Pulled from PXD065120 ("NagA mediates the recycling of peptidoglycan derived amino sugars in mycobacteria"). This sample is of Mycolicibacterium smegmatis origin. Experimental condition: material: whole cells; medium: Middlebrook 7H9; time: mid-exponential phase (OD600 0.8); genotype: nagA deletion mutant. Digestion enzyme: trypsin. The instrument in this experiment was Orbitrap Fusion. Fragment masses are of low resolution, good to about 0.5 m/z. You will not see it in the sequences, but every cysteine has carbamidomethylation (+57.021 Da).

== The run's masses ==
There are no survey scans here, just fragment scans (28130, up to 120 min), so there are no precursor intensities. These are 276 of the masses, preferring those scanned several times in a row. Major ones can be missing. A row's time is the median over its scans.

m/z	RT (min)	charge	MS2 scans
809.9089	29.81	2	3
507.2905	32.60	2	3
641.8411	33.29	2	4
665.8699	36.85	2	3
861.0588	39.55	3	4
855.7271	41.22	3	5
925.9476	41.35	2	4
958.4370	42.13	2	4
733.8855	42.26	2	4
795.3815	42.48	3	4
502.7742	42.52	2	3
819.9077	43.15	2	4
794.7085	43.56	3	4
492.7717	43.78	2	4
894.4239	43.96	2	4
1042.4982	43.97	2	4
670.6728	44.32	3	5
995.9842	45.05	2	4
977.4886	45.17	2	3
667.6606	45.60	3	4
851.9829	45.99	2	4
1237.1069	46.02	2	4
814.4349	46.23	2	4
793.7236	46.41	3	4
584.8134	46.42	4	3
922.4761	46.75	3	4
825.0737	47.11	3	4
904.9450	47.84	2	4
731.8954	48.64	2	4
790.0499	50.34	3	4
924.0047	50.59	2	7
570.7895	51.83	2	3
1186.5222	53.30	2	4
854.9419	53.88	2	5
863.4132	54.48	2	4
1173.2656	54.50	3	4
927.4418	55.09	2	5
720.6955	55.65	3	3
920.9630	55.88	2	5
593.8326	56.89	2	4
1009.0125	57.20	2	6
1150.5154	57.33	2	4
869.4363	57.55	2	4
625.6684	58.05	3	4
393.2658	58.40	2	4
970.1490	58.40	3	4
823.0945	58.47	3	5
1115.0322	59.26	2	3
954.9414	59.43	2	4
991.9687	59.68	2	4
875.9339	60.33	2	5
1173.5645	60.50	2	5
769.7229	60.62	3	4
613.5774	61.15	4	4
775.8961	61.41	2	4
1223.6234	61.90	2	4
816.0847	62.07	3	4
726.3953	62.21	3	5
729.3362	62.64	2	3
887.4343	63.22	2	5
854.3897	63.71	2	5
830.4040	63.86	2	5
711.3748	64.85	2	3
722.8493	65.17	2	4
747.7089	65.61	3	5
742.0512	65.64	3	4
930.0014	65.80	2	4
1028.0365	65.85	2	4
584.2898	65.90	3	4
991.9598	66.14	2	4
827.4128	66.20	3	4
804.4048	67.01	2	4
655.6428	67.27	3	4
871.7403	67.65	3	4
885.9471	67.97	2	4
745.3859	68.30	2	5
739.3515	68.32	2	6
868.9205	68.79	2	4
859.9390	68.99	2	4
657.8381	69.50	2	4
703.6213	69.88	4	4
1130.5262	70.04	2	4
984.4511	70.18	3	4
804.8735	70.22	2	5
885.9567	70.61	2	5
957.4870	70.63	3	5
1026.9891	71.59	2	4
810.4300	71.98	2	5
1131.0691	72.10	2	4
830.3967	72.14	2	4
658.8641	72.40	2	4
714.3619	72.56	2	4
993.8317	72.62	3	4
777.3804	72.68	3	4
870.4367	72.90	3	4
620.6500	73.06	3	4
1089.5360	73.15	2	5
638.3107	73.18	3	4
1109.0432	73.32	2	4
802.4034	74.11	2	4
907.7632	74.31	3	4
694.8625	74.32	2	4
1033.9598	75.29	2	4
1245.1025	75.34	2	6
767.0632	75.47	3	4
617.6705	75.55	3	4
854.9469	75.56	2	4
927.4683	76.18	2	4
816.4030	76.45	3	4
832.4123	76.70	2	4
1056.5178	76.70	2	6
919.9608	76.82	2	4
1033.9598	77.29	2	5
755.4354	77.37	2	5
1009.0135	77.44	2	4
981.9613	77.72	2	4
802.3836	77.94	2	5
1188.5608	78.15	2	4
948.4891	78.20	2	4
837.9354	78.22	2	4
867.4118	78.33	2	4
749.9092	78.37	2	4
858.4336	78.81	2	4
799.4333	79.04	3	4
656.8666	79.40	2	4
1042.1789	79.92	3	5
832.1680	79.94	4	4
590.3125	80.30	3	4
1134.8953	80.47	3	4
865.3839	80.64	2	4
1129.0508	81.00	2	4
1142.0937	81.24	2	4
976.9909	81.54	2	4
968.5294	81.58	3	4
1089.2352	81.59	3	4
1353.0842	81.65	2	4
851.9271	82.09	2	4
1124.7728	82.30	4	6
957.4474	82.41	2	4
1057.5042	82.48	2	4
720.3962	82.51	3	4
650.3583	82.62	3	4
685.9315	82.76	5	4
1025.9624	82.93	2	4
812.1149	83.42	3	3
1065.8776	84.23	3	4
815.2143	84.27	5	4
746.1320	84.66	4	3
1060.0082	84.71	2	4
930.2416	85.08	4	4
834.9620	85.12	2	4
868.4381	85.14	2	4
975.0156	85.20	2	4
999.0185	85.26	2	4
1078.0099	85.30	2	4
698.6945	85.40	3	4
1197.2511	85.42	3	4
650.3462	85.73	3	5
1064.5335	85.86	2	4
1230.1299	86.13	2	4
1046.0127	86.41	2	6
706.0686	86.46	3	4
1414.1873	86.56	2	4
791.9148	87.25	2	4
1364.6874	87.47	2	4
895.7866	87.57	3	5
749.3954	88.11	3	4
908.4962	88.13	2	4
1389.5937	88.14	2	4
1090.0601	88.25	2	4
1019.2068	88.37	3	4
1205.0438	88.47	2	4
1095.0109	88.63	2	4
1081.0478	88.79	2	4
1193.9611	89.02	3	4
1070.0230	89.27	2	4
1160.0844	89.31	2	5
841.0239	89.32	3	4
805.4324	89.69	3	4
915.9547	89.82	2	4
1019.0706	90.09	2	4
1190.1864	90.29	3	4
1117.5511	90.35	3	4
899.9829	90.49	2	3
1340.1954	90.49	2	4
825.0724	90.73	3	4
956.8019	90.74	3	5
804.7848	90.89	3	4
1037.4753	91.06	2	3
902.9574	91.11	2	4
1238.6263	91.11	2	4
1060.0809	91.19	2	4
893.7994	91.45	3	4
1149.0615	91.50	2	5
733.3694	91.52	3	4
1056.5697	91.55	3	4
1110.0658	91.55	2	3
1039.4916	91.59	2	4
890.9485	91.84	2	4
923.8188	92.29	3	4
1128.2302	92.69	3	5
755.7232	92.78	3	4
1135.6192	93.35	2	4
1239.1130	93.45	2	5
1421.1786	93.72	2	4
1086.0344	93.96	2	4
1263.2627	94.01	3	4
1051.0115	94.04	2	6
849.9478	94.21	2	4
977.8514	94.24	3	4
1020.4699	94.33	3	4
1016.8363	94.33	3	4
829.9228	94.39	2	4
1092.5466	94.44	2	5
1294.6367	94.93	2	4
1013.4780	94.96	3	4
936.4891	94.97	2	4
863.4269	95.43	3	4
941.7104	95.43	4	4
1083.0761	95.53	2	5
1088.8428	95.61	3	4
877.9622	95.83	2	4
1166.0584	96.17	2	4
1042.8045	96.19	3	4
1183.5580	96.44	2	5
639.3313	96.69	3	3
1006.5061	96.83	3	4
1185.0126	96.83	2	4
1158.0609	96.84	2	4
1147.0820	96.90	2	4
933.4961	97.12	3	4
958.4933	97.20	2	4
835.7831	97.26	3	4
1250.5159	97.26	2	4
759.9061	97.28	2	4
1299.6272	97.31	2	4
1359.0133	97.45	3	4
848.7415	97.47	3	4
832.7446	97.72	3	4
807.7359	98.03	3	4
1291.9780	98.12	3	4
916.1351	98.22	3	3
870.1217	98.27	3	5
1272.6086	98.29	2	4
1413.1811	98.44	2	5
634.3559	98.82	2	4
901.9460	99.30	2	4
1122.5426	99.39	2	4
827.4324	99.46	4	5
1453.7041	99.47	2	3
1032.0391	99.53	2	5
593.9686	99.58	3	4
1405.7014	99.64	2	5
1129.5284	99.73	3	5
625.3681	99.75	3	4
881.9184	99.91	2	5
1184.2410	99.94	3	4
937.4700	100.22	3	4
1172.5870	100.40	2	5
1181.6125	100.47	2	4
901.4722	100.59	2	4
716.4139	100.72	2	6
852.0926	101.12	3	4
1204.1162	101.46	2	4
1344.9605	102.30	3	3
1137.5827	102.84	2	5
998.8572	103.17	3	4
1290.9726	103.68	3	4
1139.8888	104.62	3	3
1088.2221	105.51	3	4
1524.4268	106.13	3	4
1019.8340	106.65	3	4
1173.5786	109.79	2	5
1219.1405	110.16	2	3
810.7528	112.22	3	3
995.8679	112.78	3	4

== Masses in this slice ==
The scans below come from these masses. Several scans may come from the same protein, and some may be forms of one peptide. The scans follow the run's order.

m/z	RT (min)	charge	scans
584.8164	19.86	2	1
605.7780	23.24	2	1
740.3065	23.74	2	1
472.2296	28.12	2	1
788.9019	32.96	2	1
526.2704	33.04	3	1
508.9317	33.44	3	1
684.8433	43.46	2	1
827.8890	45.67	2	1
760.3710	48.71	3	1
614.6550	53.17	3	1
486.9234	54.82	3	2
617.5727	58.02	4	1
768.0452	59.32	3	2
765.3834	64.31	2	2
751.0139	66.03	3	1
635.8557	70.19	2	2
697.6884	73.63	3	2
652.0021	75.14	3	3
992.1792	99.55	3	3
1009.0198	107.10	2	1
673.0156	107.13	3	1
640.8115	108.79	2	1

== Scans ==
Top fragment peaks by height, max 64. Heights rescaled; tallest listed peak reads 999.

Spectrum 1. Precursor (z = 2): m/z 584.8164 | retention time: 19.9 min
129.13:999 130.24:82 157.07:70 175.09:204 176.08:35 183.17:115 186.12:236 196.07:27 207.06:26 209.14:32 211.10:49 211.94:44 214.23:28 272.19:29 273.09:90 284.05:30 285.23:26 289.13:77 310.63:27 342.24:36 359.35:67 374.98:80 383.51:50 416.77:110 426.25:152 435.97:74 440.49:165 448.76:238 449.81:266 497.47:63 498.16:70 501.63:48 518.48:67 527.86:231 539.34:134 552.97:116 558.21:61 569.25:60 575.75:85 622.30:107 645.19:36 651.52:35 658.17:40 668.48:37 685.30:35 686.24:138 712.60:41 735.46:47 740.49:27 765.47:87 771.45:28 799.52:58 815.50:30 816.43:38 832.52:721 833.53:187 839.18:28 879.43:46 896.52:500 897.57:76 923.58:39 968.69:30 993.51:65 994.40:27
Peak annotations: 175.09: y1 +R | 289.13: y2 +N | 426.25: y3 +H | 539.34: y4 +I | 686.24: y5 +M[Oxidation] | 799.52: y6 +L | 896.52: y7 +P | 448.76: y7++ | 273.09: b3 +SGK | 157.07: y1-H2O | 272.19: y2-NH3 | 879.43: y7-NH3 | 342.24: a4 | 575.75: prec-H2O++ | 897.57: y7 isotope
Best match: SGKPLM[Oxidation]IHNR 99%

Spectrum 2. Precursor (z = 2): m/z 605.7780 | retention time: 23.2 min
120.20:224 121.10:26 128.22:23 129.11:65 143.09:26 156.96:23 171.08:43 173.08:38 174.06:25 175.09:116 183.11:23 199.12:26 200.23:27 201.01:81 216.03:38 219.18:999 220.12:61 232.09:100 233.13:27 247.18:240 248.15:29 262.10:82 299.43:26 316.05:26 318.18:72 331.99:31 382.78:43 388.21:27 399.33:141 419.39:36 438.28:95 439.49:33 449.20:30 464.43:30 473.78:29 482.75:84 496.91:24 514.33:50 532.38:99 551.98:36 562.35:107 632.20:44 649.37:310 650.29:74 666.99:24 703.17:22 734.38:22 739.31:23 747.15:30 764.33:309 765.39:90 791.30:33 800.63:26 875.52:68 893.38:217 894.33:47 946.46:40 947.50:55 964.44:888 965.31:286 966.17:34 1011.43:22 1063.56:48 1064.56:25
Peak annotations: 175.09: y1 +R | 262.10: y2 +S | 399.33: y3 +H | 562.35: y4 +Y | 649.37: y5 +S | 764.33: y6 +D | 382.78: y6++ | 893.38: y7 +E | 964.44: y8 +A | 482.75: y8++ | 1063.56: y9 +V | 532.38: y9++ | 247.18: b2 +FV | 318.18: b3 +A | 438.28: y7-H2O++ | 946.46: y8-H2O | 947.50: y8-NH3 | 219.18: a2 | 650.29: y5 isotope | 765.39: y6 isotope | 894.33: y7 isotope | 965.31: y8 isotope | 1064.56: y9 isotope
Best match: FVAEDSYHSR 99%

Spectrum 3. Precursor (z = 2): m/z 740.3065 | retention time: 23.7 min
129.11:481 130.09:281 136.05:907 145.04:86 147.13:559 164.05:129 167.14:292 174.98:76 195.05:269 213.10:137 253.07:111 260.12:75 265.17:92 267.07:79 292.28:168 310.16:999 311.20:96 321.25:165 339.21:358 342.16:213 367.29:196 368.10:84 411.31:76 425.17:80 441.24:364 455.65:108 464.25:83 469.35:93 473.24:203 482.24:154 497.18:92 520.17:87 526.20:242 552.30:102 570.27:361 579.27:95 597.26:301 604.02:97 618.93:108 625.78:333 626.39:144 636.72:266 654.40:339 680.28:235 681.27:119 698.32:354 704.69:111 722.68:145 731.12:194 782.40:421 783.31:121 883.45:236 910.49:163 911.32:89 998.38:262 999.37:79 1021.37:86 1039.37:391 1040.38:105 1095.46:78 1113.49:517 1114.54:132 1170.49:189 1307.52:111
Peak annotations: 147.13: y1 +K | 310.16: y2 +Y | 441.24: y3 +M | 570.27: y4 +E | 782.40: y6 +PD | 883.45: y7 +T | 998.38: y8 +D | 1113.49: y9 +D | 625.78: y10++ +H | 1307.52: y11 +G | 654.40: y11++ | 367.29: b4 | 482.24: b5 +D | 597.26: b6 +D | 698.32: b7 +T | 910.49: b9 +PD | 1039.37: b10 +E | 1170.49: b11 +M | 129.11: y1-H2O | 292.28: y2-H2O | 552.30: y4-H2O | 1095.46: y9-H2O | 464.25: b5-H2O | 579.27: b6-H2O | 680.28: b7-H2O | 1021.37: b10-H2O | 145.04: a2 | 339.21: a4 | 136.05: Y immonium | 681.27: b7-H2O isotope | 783.31: y6 isotope | 911.32: b9 isotope | 999.37: y8 isotope | 1040.38: b10 isotope | 1114.54: y9 isotope
Best match: ATGHDDTPDEMYK 99%

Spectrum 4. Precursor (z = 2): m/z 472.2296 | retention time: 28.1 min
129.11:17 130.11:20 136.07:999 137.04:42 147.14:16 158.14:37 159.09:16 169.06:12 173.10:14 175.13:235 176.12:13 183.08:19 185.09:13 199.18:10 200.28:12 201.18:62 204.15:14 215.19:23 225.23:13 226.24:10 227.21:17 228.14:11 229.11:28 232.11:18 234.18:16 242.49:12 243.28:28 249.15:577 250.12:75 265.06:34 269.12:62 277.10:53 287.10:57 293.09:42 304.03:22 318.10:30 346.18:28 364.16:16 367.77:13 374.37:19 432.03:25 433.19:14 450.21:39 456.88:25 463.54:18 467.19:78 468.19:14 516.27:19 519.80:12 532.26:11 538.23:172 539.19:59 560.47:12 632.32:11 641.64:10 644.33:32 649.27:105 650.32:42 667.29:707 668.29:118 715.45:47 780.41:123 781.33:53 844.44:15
Peak annotations: 175.13: y1 +R | 304.03: y2 +E | 467.19: y3 +Y | 538.23: y4 +A | 667.29: y5 +E | 780.41: y6 +I | 277.10: b2 +YI | 158.14: y1-NH3 | 287.10: y2-NH3 | 450.21: y3-NH3 | 649.27: y5-H2O | 249.15: a2 | 468.19: y3 isotope | 539.19: y4 isotope | 668.29: y5 isotope | 781.33: y6 isotope
Best match: YIEAYER 99%

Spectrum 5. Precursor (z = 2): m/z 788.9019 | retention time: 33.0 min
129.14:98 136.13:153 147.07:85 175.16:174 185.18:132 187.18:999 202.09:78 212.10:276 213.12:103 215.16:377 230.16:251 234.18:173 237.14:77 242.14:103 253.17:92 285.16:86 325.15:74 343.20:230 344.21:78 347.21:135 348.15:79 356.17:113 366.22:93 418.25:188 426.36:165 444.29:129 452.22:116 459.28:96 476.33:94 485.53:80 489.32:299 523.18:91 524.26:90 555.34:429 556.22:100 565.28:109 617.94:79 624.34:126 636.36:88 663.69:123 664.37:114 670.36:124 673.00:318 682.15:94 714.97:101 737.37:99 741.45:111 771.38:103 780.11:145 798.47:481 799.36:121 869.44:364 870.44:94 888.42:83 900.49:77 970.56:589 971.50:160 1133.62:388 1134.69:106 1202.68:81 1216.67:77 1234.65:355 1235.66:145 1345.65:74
Peak annotations: 147.07: y1 +K | 234.18: y2 +S | 347.21: y3 +L | 418.25: y4 +A | 555.34: y5 +H | 670.36: y6 +D | 741.45: y7 +A | 798.47: y8 +G | 869.44: y9 +A | 970.56: y10 +T | 1133.62: y11 +Y | 1234.65: y12 +T | 617.94: y12++ | 682.15: y13++ +Q | 215.16: b2 +TL | 343.20: b3 +Q | 444.29: b4 +T | 129.14: y1-H2O | 1216.67: y12-H2O | 1345.65: y13-NH3 | 325.15: b3-H2O | 187.18: a2 | 426.36: b4-H2O or y9-H2O++ | 780.11: prec-H2O++ | 136.13: Y immonium | 556.22: y5 isotope | 799.36: y8 isotope | 870.44: y9 isotope | 971.50: y10 isotope | 1134.69: y11 isotope | 1235.66: y12 isotope
Best match: TLQTYTAGADHALSK 99%

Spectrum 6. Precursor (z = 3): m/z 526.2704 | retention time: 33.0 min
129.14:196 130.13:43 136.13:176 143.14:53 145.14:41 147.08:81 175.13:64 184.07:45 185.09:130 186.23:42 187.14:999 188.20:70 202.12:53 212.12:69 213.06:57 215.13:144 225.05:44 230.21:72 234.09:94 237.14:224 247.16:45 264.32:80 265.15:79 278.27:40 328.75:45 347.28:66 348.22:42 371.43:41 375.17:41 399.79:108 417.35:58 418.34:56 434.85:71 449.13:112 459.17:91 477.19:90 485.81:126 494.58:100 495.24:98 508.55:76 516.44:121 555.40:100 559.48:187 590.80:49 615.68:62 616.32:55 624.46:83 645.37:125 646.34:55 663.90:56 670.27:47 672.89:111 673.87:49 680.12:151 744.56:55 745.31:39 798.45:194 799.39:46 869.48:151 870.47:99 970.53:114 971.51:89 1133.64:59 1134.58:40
Same neutral mass as scan 5, at another charge and at about the same time. Shared peaks include that scan's y2, y3, y5, y6, y8, y9, y10 and y11.
Peak annotations: 147.08: y1 +K | 234.09: y2 +S | 347.28: y3 +L | 555.40: y5 +HA | 278.27: y5++ | 670.27: y6 +D | 371.43: y7++ +A | 798.45: y8 +G | 399.79: y8++ | 869.48: y9 +A | 970.53: y10 +T | 485.81: y10++ | 1133.64: y11 +Y | 215.13: b2 +TL | 129.14: y1-H2O | 187.14: a2 | 136.13: Y immonium | 799.39: y8 isotope | 870.47: y9 isotope | 971.51: y10 isotope | 1134.58: y11 isotope
Best match: TLQTYTAGADHALSK 99%

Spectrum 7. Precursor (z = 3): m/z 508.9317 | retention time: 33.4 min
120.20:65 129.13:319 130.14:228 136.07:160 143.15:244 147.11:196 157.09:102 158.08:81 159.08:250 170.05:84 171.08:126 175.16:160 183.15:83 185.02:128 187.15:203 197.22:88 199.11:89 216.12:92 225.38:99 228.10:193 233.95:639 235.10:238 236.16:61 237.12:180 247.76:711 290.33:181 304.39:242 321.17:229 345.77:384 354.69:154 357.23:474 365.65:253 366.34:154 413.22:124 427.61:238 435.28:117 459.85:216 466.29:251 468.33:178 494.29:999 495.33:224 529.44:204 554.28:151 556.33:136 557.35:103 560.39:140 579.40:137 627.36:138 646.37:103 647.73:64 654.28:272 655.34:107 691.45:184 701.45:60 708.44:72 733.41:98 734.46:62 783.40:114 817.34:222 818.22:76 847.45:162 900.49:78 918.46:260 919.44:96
Peak annotations: 147.11: y1 +K | 233.95: y2 +S | 321.17: y3 +S | 468.33: y4 +F | 654.28: y6 +GE | 817.34: y7 +Y | 918.46: y8 +T | 459.85: y8++ | 357.23: b3 +RSL | 494.29: b4 +H | 247.76: b4++ | 708.44: b6 +LT | 354.69: b6++ | 529.44: b9++ +YGE | 646.37: b11++ +FS | 345.77: b6-H2O++ | 466.29: a4 | 129.13: a1 or y1-H2O | 216.12: a2 or y2-H2O | 120.20: F immonium | 136.07: Y immonium | 495.33: b4 isotope | 655.34: y6 isotope | 818.22: y7 isotope | 919.44: y8 isotope
Best match: RSLHLTYGEFSSK 99%

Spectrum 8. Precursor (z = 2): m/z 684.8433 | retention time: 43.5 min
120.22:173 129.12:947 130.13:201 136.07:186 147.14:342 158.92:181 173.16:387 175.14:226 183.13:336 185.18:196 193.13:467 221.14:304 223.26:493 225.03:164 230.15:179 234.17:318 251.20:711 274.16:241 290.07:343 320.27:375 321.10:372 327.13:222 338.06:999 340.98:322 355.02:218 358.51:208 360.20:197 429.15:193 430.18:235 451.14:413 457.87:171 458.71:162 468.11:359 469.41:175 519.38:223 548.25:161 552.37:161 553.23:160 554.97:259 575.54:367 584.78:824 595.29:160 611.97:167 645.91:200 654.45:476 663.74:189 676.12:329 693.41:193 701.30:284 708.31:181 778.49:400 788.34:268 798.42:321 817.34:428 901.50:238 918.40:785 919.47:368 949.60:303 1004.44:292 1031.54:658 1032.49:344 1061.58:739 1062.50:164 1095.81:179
Against scan 7, the neutral mass is about 156.10 Da lighter. Shared peaks include that scan's y1, y2, y4, y6, y7 and y8. Shifted by that mass: that scan's b4 to 338.06 (b3 here), b6 to 552.37 (b5 here).
Peak annotations: 147.14: y1 +K | 234.17: y2 +S | 468.11: y4 +FS | 654.45: y6 +GE | 817.34: y7 +Y | 918.40: y8 +T | 1031.54: y9 +L | 584.78: y10++ +H | 338.06: b3 +SLH | 451.14: b4 +L | 552.37: b5 +T | 901.50: b8 +YGE | 611.97: b11++ +FSS | 129.12: y1-H2O | 183.13: b2-H2O | 173.16: a2 | 676.12: prec-H2O++ | 120.22: F immonium | 136.07: Y immonium | 919.47: y8 isotope | 1032.49: y9 isotope
Best match: SLHLTYGEFSSK 99%

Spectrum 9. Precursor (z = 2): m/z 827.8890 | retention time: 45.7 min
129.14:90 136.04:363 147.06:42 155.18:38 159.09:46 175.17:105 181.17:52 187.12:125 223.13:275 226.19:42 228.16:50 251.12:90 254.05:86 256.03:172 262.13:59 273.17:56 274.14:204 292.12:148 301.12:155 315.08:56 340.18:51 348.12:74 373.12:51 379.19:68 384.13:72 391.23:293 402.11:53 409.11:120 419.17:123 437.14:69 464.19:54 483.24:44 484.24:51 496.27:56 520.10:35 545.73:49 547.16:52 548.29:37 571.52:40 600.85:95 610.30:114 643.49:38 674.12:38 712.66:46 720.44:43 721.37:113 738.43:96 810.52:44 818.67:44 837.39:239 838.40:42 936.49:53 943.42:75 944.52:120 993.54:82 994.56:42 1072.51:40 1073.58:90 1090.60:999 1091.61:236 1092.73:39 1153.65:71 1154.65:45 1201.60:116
Peak annotations: 147.06: y1 +K | 262.13: y2 +D | 496.27: y4 +SF | 610.30: y5 +N | 738.43: y6 +Q | 837.39: y7 +V | 936.49: y8 +V | 993.54: y9 +G | 1090.60: y10 +P | 187.12: b2 +AD | 274.14: b3 +S | 437.14: b4 +Y | 129.14: y1-H2O | 391.23: y3-H2O | 720.44: y6-H2O | 721.37: y6-NH3 | 1072.51: y10-H2O | 1073.58: y10-NH3 | 1201.60: y11-NH3 | 600.85: y11-H2O++ | 256.03: b3-H2O | 419.17: b4-H2O | 547.16: b5-H2O | 159.09: a2 | 409.11: y3 or a4 | 136.04: Y immonium | 838.40: y7 isotope | 994.56: y9 isotope | 1091.61: y10 isotope
Best match: ADSYQPGVVQNSFDK 99%

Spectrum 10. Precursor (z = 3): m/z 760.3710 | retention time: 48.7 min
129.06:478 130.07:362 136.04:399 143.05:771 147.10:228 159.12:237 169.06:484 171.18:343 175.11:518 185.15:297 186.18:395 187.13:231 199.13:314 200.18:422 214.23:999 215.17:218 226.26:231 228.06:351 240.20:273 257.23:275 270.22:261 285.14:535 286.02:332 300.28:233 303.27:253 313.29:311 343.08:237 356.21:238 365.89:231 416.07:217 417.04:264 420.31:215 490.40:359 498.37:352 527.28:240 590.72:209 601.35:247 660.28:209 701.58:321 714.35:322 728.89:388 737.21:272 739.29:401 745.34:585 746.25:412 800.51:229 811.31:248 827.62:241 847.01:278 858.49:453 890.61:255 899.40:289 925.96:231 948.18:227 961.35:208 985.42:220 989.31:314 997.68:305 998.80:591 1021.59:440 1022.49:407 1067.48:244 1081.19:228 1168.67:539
Peak annotations: 175.11: y1 +R | 303.27: y2 +Q | 745.34: y8 | 858.49: y9 +L | 1021.59: y10 +Y | 1168.67: y11 +F | 811.31: y16++ | 847.01: y17++ +A | 890.61: y18++ +S | 143.05: b2 +AA | 214.23: b3 +A | 285.14: b4 +A | 989.31: b23++ | 899.40: b12-H2O | 186.18: a3 | 136.04: Y immonium
Best match: AAAAGGTSAMAGGHFYLGGGTAVQR 99%

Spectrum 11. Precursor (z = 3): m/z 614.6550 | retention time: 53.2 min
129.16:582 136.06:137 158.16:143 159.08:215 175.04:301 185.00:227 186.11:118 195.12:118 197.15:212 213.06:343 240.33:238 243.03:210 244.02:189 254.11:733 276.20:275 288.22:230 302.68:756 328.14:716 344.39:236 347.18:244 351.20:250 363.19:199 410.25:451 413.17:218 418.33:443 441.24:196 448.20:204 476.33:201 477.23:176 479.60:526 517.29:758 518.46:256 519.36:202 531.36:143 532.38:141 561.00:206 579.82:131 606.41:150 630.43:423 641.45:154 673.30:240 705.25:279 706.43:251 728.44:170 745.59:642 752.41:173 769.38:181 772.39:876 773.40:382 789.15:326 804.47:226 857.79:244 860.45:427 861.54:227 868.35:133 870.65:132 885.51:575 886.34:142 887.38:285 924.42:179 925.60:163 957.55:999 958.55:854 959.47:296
Peak annotations: 175.04: y1 +R | 276.20: y2 +T | 347.18: y3 +A | 418.33: y4 +A | 517.29: y5 +V | 630.43: y6 +I | 745.59: y7 +D | 860.45: y8 +D | 957.55: y9 +P | 479.60: y9++ | 195.12: b2 +HG | 410.25: b4 +NT | 254.11: b5++ +P | 302.68: b6++ +P | 351.20: b7++ +P | 772.39: b8 +A | 885.51: b9 +L | 158.16: y1-NH3 | 728.44: y7-NH3 | 518.46: y5 isotope | 773.40: b8 isotope | 861.54: y8 isotope | 886.34: b9 isotope
Best match: HGNTPPPALPDDIVAATR 99%

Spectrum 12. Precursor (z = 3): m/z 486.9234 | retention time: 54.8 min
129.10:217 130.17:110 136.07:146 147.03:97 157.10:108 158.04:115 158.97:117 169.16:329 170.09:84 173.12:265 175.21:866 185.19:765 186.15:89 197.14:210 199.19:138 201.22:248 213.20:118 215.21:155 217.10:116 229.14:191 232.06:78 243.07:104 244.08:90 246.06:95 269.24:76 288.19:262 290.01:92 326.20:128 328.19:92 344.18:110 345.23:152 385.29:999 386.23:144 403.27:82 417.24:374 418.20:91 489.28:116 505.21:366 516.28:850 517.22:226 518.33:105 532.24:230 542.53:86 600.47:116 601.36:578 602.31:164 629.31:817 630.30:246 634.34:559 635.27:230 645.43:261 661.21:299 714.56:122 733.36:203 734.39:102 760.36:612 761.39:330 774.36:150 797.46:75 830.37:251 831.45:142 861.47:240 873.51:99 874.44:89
Peak annotations: 175.21: y1 +R | 246.06: y2 +A | 345.23: y3 +V | 505.21: y4 +C | 634.34: y5 +E | 733.36: y6 +V | 830.37: y7 +P | 385.29: b3 +RLD | 516.28: b4 +M | 629.31: b5 +L | 157.10: y1-H2O | 229.14: y2-NH3 | 328.19: y3-NH3 | 129.10: a1 | 797.46: a7 | 386.23: b3 isotope | 517.22: b4 isotope | 630.30: b5 isotope | 635.27: y5 isotope | 734.39: y6 isotope | 831.45: y7 isotope
Best match: RLDMLPVECVAR 99%

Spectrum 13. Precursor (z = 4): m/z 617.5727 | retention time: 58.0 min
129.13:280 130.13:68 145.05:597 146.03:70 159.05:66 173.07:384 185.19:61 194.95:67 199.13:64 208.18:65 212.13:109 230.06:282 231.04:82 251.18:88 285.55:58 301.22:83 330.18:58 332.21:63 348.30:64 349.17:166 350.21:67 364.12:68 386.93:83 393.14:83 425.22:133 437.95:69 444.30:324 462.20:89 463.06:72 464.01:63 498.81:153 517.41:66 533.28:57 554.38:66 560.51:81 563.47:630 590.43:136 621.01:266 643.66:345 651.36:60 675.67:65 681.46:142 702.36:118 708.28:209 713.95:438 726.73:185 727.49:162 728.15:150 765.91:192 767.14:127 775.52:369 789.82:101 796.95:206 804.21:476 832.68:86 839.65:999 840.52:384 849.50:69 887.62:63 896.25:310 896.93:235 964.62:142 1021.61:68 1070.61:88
Peak annotations: 444.30: y4 | 364.12: y7++ +PAD | 840.52: y8 +I | 498.81: y9++ +R | 563.47: y10++ +E | 621.01: y11++ +D | 726.73: y13++ +PD | 775.52: y14++ +P | 804.21: y15++ +G | 839.65: y16++ +A | 896.25: y17++ +L | 964.62: y18++ +H | 643.66: y18+++ | 1021.61: y19++ +N | 681.46: y19+++ | 713.95: y20+++ +P | 765.91: y22+++ +GV | 173.07: b2 +TA | 230.06: b3 +G | 212.13: b3-H2O | 145.05: a2 | 301.22: a4
Best match: TAGVPNHLAGPPDDERIPADVLGR 99%

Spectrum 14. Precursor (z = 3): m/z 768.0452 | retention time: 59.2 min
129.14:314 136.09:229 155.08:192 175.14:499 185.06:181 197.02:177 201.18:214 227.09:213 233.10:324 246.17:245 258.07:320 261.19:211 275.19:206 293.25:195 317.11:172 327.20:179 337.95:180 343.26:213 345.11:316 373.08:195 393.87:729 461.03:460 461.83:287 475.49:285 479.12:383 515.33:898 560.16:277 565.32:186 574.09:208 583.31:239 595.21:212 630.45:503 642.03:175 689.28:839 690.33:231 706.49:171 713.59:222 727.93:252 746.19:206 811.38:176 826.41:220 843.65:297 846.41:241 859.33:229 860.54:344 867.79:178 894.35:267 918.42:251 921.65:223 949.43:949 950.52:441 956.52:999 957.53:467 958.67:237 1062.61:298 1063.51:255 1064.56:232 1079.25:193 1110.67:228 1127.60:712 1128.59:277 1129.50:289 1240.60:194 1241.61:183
Peak annotations: 175.14: y1 +R | 515.33: y5 | 630.45: y6 +D | 859.33: y8 +ND | 956.52: y9 +P | 1127.60: y11 +GN | 1240.60: y12 +L | 921.65: y17++ | 275.19: b2 +HH | 560.16: b5 +GEV | 689.28: b6 +E | 393.87: b7++ +P | 949.43: b8 +Y | 475.49: b8++ | 1062.61: b9 +I | 894.35: b16++ | 327.20: y3-H2O | 713.59: b13-H2O++ | 345.11: y3 or b6++ | 136.09: Y immonium | 690.33: b6 isotope | 950.52: b8 isotope | 957.53: y9 isotope | 1063.51: b9 isotope | 1128.59: y11 isotope | 1241.61: y12 isotope
Best match: HHGEVEPYILGNPNDDGLGIR 99%

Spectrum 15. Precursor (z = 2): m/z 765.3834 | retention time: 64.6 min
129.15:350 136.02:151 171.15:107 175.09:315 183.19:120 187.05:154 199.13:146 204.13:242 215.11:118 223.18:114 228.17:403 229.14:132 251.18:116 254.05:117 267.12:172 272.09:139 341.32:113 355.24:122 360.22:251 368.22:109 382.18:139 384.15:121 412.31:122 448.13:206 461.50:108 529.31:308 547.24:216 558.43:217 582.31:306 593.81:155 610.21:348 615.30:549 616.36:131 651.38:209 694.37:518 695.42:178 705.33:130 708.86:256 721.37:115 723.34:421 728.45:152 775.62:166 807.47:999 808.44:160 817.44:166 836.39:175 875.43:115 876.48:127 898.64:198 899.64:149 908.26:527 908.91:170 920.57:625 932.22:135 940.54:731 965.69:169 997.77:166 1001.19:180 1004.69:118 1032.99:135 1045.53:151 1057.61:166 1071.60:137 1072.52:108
Peak annotations: 175.09: y1 +R | 448.13: y4 +ASD | 547.24: y5 +V | 694.37: y6 +F | 807.47: y7 +L | 920.57: y8 +L | 1057.61: y9 +H | 529.31: y9++ | 593.81: y10++ +E | 651.38: y11++ +D | 708.86: y12++ +D | 229.14: b2 +ID | 610.21: b5 +DEH | 723.34: b6 +L | 836.39: b7 +L | 272.09: y2-H2O | 705.33: b6-H2O | 695.42: y6 isotope | 808.44: y7 isotope
Best match: IDDEHLLFVASDR 99%

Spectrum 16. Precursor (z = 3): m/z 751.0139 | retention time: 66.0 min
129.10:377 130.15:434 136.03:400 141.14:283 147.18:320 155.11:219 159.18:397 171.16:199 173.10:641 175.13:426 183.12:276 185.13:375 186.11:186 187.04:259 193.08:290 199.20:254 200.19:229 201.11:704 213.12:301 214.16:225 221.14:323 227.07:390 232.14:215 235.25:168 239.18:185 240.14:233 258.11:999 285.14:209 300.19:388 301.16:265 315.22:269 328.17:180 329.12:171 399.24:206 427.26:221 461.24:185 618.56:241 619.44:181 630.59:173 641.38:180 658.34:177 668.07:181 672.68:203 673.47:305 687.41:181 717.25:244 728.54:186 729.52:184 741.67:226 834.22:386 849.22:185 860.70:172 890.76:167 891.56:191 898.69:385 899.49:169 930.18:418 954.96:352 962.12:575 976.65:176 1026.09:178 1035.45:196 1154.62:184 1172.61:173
Peak annotations: 175.13: y1 +R | 849.22: y15++ | 962.12: y17++ +PE | 1026.09: y19++ +GA | 201.11: b2 +AE | 258.11: b3 +G | 930.18: b18++ | 687.41: y7-H2O | 183.12: b2-H2O | 240.14: b3-H2O | 173.10: a2 | 618.56: y6 or y11++
Best match: AEGAPETVIFHCFSSGPAM[Oxidation]AR 90%

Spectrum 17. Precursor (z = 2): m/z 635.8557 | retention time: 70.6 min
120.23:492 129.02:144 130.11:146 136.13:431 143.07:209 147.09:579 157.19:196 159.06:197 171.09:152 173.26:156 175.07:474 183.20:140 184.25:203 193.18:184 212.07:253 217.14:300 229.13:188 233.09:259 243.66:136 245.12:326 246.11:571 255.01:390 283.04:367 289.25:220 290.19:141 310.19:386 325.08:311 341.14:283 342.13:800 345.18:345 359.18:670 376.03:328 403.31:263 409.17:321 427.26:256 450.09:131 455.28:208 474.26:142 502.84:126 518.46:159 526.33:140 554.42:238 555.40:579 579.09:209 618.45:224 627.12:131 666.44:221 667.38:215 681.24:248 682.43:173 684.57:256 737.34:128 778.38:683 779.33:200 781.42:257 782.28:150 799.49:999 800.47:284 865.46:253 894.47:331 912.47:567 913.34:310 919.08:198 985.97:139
Peak annotations: 147.09: y1 +K | 246.11: y2 +V | 345.18: y3 +V | 555.40: y5 +PI | 684.57: y6 +E | 799.49: y7 +D | 912.47: y8 +I | 579.09: y10++ +PF | 212.07: b2 +NP | 359.18: b3 +F | 129.02: y1-H2O | 130.11: y1-NH3 | 229.13: y2-NH3 | 666.44: y6-H2O | 781.42: y7-H2O | 341.14: b3-H2O | 342.13: b3-NH3 | 455.28: b4-NH3 | 184.25: a2 | 627.12: prec-H2O++ | 120.23: F immonium | 782.28: y7-H2O isotope | 800.47: y7 isotope | 913.34: y8 isotope
Best match: NPFIDEPIVVK 99%

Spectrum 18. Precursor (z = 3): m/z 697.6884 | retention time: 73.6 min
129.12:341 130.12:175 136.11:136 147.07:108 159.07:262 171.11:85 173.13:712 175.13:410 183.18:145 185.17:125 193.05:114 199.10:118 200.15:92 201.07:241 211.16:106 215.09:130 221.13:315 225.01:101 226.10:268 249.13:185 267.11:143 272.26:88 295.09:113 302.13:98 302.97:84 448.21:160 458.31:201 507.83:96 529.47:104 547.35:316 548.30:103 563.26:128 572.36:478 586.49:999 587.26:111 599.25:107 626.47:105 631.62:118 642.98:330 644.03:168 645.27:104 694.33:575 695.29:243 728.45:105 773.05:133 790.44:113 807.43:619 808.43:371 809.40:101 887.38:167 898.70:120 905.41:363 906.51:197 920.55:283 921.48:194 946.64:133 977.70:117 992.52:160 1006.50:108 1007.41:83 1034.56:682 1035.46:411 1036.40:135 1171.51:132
Relative to scan 15, the neutral mass is about 561.29 Da heavier. Recurring here: scan 15's y1, y4, y5, y6, y7, y8 and y9++. Moved by the same mass: scan 15's b2 to 790.44 (b6 here), b5 to 1171.51 (b9 here).
Peak annotations: 175.13: y1 +R | 448.21: y4 +ASD | 547.35: y5 +V | 694.33: y6 +F | 807.43: y7 +L | 920.55: y8 +L | 529.47: y9++ +H | 790.44: b6 | 905.41: b7 +D | 1034.56: b8 +E | 1171.51: b9 +H | 586.49: b9++ | 642.98: b10++ +L | 773.05: b12++ +LF | 572.36: b14+++ +VA | 887.38: b7-H2O | 215.09: a2 | 136.11: Y immonium | 548.30: y5 isotope | 695.29: y6 isotope | 808.43: y7 isotope | 906.51: b7 isotope | 921.48: y8 isotope | 1035.46: b8 isotope
Best match: EIYRIDDEHLLFVASDR 99%

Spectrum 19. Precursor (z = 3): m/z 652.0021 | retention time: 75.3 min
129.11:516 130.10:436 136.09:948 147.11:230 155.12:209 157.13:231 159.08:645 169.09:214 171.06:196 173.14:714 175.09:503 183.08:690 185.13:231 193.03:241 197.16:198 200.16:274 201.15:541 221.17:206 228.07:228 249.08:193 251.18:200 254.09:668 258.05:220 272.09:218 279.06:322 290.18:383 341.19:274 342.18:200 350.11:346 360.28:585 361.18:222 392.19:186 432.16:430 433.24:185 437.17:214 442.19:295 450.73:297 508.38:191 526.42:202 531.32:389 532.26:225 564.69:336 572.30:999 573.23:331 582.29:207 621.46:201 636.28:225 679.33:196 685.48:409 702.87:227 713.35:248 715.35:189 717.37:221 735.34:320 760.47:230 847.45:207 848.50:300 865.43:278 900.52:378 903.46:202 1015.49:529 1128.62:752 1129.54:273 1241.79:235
Peak annotations: 175.09: y1 +R | 360.28: y3 +KG | 572.30: y5 +PD | 685.48: y6 +I | 900.52: y8 +SQ | 450.73: y8++ | 1015.49: y9 +D | 508.38: y9++ | 1128.62: y10 +L | 564.69: y10++ | 1241.79: y11 +I | 621.46: y11++ | 702.87: y12++ +Y | 760.47: y13++ +D | 201.15: b2 +IS | 272.09: b3 +A | 713.35: b6 +YDY | 157.13: y1-H2O | 173.14: a2 | 136.09: Y immonium | 573.23: y5 isotope | 1129.54: y10 isotope
Best match: ISAYDYILDSQIPDKGR 99%

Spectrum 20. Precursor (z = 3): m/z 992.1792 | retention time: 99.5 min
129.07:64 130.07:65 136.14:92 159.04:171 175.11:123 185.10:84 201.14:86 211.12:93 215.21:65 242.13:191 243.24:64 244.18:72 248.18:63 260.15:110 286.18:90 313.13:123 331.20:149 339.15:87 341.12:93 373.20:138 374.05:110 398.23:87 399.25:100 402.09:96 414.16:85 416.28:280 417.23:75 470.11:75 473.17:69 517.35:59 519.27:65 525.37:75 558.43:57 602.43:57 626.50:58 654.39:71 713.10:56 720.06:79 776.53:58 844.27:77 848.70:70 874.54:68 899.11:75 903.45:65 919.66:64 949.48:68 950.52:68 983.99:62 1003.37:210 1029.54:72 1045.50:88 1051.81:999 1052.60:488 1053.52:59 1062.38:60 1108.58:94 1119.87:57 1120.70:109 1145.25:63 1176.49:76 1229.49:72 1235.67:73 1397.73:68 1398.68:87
Peak annotations: 248.18: y2 +TK | 416.28: y4 +PA | 517.35: y5 +T | 874.54: y8 +PLF | 776.53: y14++ | 1051.81: y20++ | 1108.58: y21++ +L | 159.04: b2 +TG | 260.15: b3 +T | 519.27: b5 +VC | 129.07: y1-H2O | 130.07: y1-NH3 | 398.23: y4-H2O | 399.25: y4-NH3 | 242.13: b3-H2O | 341.12: b4-H2O | 331.20: a4 | 1003.37: y9 or y19++ | 417.23: y4 isotope
Best match: TGTVCGIALPPGLGEASKFDEPLFTPATK 90%

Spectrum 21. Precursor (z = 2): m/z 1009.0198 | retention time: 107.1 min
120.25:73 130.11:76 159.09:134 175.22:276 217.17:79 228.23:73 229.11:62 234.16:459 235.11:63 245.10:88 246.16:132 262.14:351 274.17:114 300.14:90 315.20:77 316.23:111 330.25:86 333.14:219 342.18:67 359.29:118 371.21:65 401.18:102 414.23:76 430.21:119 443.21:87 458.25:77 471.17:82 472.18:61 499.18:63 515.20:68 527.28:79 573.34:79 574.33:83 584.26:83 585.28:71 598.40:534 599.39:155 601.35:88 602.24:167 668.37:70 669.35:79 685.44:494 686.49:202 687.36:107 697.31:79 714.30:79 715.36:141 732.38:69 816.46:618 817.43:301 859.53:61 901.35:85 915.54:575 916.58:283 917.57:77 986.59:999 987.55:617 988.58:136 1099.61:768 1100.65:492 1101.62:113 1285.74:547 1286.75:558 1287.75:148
Peak annotations: 175.22: y1 +R | 246.16: y2 +A | 359.29: y3 +L | 430.21: y4 +A | 598.40: y6 +PA | 685.44: y7 +S | 816.46: y8 +M | 915.54: y9 +V | 986.59: y10 +A | 1099.61: y11 +L | 1285.74: y12 +W | 262.14: b2 +NF | 333.14: b3 +A | 732.38: b8 | 228.23: y2-H2O | 342.18: y3-NH3 | 668.37: y7-NH3 | 245.10: b2-NH3 | 315.20: b3-H2O | 316.23: b3-NH3 | 601.35: b7-H2O | 602.24: b7-NH3 | 714.30: b8-H2O | 715.36: b8-NH3 | 901.35: b9-NH3 | 234.16: a2 | 120.25: F immonium | 159.09: W immonium | 599.39: y6 isotope | 686.49: y7 isotope | 817.43: y8 isotope | 916.58: y9 isotope | 987.55: y10 isotope | 1100.65: y11 isotope
Best match: NFAGDGGLWLAVMSPAALAR 99%

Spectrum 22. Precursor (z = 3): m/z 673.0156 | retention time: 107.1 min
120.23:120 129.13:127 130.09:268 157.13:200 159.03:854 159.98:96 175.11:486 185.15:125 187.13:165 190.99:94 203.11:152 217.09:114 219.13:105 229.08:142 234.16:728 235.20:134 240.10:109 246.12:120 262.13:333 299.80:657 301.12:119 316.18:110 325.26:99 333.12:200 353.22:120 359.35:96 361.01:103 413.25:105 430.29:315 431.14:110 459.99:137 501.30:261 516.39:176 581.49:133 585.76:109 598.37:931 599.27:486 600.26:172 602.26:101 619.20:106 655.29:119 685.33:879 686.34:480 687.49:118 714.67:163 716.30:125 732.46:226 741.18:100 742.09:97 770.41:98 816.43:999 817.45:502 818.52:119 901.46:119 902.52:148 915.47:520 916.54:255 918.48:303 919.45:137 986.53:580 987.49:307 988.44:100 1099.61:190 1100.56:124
Same neutral mass as scan 21, at another charge and at about the same time. The peaks in common include scan 21's y3, y4, y6, y7, y8, y9, y10 and y11.
Peak annotations: 175.11: y1 +R | 246.12: y2 +A | 359.35: y3 +L | 430.29: y4 +A | 501.30: y5 +A | 598.37: y6 +P | 299.80: y6++ | 685.33: y7 +S | 816.43: y8 +M | 915.47: y9 +V | 986.53: y10 +A | 1099.61: y11 +L | 262.13: b2 +NF | 333.12: b3 +A | 619.20: b7 | 732.46: b8 +L | 918.48: b9 +W | 516.39: b10++ +L | 157.13: y1-H2O | 229.08: y2-NH3 | 413.25: y4-NH3 | 234.16: a2 | 159.03: W immonium | 431.14: y4 isotope | 599.27: y6 isotope | 686.34: y7 isotope | 817.45: y8 isotope | 916.54: y9 isotope | 919.45: b9 isotope | 987.49: y10 isotope | 1100.56: y11 isotope
Best match: NFAGDGGLWLAVMSPAALAR 99%

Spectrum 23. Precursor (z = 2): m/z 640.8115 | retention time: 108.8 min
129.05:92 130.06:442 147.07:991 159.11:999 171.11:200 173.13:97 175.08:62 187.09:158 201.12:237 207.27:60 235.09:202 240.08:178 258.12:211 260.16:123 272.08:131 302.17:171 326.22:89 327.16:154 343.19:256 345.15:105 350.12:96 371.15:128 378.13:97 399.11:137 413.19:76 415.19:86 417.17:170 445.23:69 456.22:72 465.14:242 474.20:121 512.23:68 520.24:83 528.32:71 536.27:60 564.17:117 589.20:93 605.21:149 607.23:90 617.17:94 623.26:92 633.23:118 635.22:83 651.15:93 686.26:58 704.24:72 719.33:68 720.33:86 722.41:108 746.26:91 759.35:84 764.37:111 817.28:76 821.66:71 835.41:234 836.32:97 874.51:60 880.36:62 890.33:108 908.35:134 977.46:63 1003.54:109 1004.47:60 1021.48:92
Peak annotations: 147.07: y2 +GA | 260.16: y3 +I | 201.12: b2 +IS | 258.12: b3 +G | 371.15: b4 +L | 605.21: b6 +SF | 720.33: b7 +D | 835.41: b8 +D | 1021.48: b9 +W | 129.05: y2-H2O | 130.06: y2-NH3 | 240.08: b3-H2O | 817.28: b8-H2O | 1003.54: b9-H2O | 173.13: a2 | 343.19: a4 | 159.11: W immonium | 836.32: b8 isotope
Best match: ISGLSFDDWIGA 99%

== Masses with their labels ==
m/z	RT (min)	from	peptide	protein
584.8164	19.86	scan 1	SGKPLM[Oxidation]IHNR	tatD
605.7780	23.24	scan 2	FVAEDSYHSR	Fumarate reductase/succinate dehydrogenase (I7FMU0)
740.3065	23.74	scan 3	ATGHDDTPDEMYK	Fumarate reductase/succinate dehydrogenase (I7FMU0)
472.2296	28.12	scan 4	YIEAYER	purC
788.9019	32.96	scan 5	TLQTYTAGADHALSK	purC
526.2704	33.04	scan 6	TLQTYTAGADHALSK	purC
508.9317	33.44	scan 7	RSLHLTYGEFSSK	serC
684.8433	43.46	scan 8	SLHLTYGEFSSK	serC
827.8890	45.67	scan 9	ADSYQPGVVQNSFDK	purC
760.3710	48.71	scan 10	AAAAGGTSAMAGGHFYLGGGTAVQR	Fumarate reductase/succinate dehydrogenase (I7FMU0)
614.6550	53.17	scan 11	HGNTPPPALPDDIVAATR	purC
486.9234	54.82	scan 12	RLDMLPVECVAR	purC
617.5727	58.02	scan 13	TAGVPNHLAGPPDDERIPADVLGR	purC
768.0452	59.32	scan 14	HHGEVEPYILGNPNDDGLGIR	Fumarate reductase/succinate dehydrogenase (I7FMU0)
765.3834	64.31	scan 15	IDDEHLLFVASDR	purC
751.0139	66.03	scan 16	AEGAPETVIFHCFSSGPAM[Oxidation]AR	tatD
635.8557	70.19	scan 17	NPFIDEPIVVK	serC
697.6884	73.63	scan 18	EIYRIDDEHLLFVASDR	purC
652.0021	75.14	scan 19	ISAYDYILDSQIPDKGR	purC
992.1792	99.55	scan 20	TGTVCGIALPPGLGEASKFDEPLFTPATK	purC
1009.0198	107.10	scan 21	NFAGDGGLWLAVMSPAALAR	serC
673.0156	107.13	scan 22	NFAGDGGLWLAVMSPAALAR	serC
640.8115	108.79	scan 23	ISGLSFDDWIGA	purC

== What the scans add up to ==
- Scans 1 and 16: 2 peptides of TatD-related deoxyribonuclease (tatD, I7G7N5). These scans cover residues 146-155 and 167-187 of its 284 residues.
- Scans 2, 3, 10 and 14: 4 peptides of Fumarate reductase/succinate dehydrogenase (MSMEI_3570, I7FMU0). These scans cover residues 55-92, 260-280 and 320-329 of its 499 residues.
- Scans 4, 5, 6, 9, 11, 12, 13, 15, 18, 19, 20 and 23: 11 peptides of Phosphoribosylaminoimidazole-succinocarboxamide synthase (purC, A0R4I0). These scans cover residues 18-51, 67-90, 96-107, 121-149, 180-194, 230-244, 261-278 and 281-299 of its 299 residues.
- Scans 7, 8, 17, 21 and 22: 4 peptides of Phosphoserine aminotransferase (serC, A0R429). These scans cover residues 93-105, 113-123 and 195-214 of its 370 residues.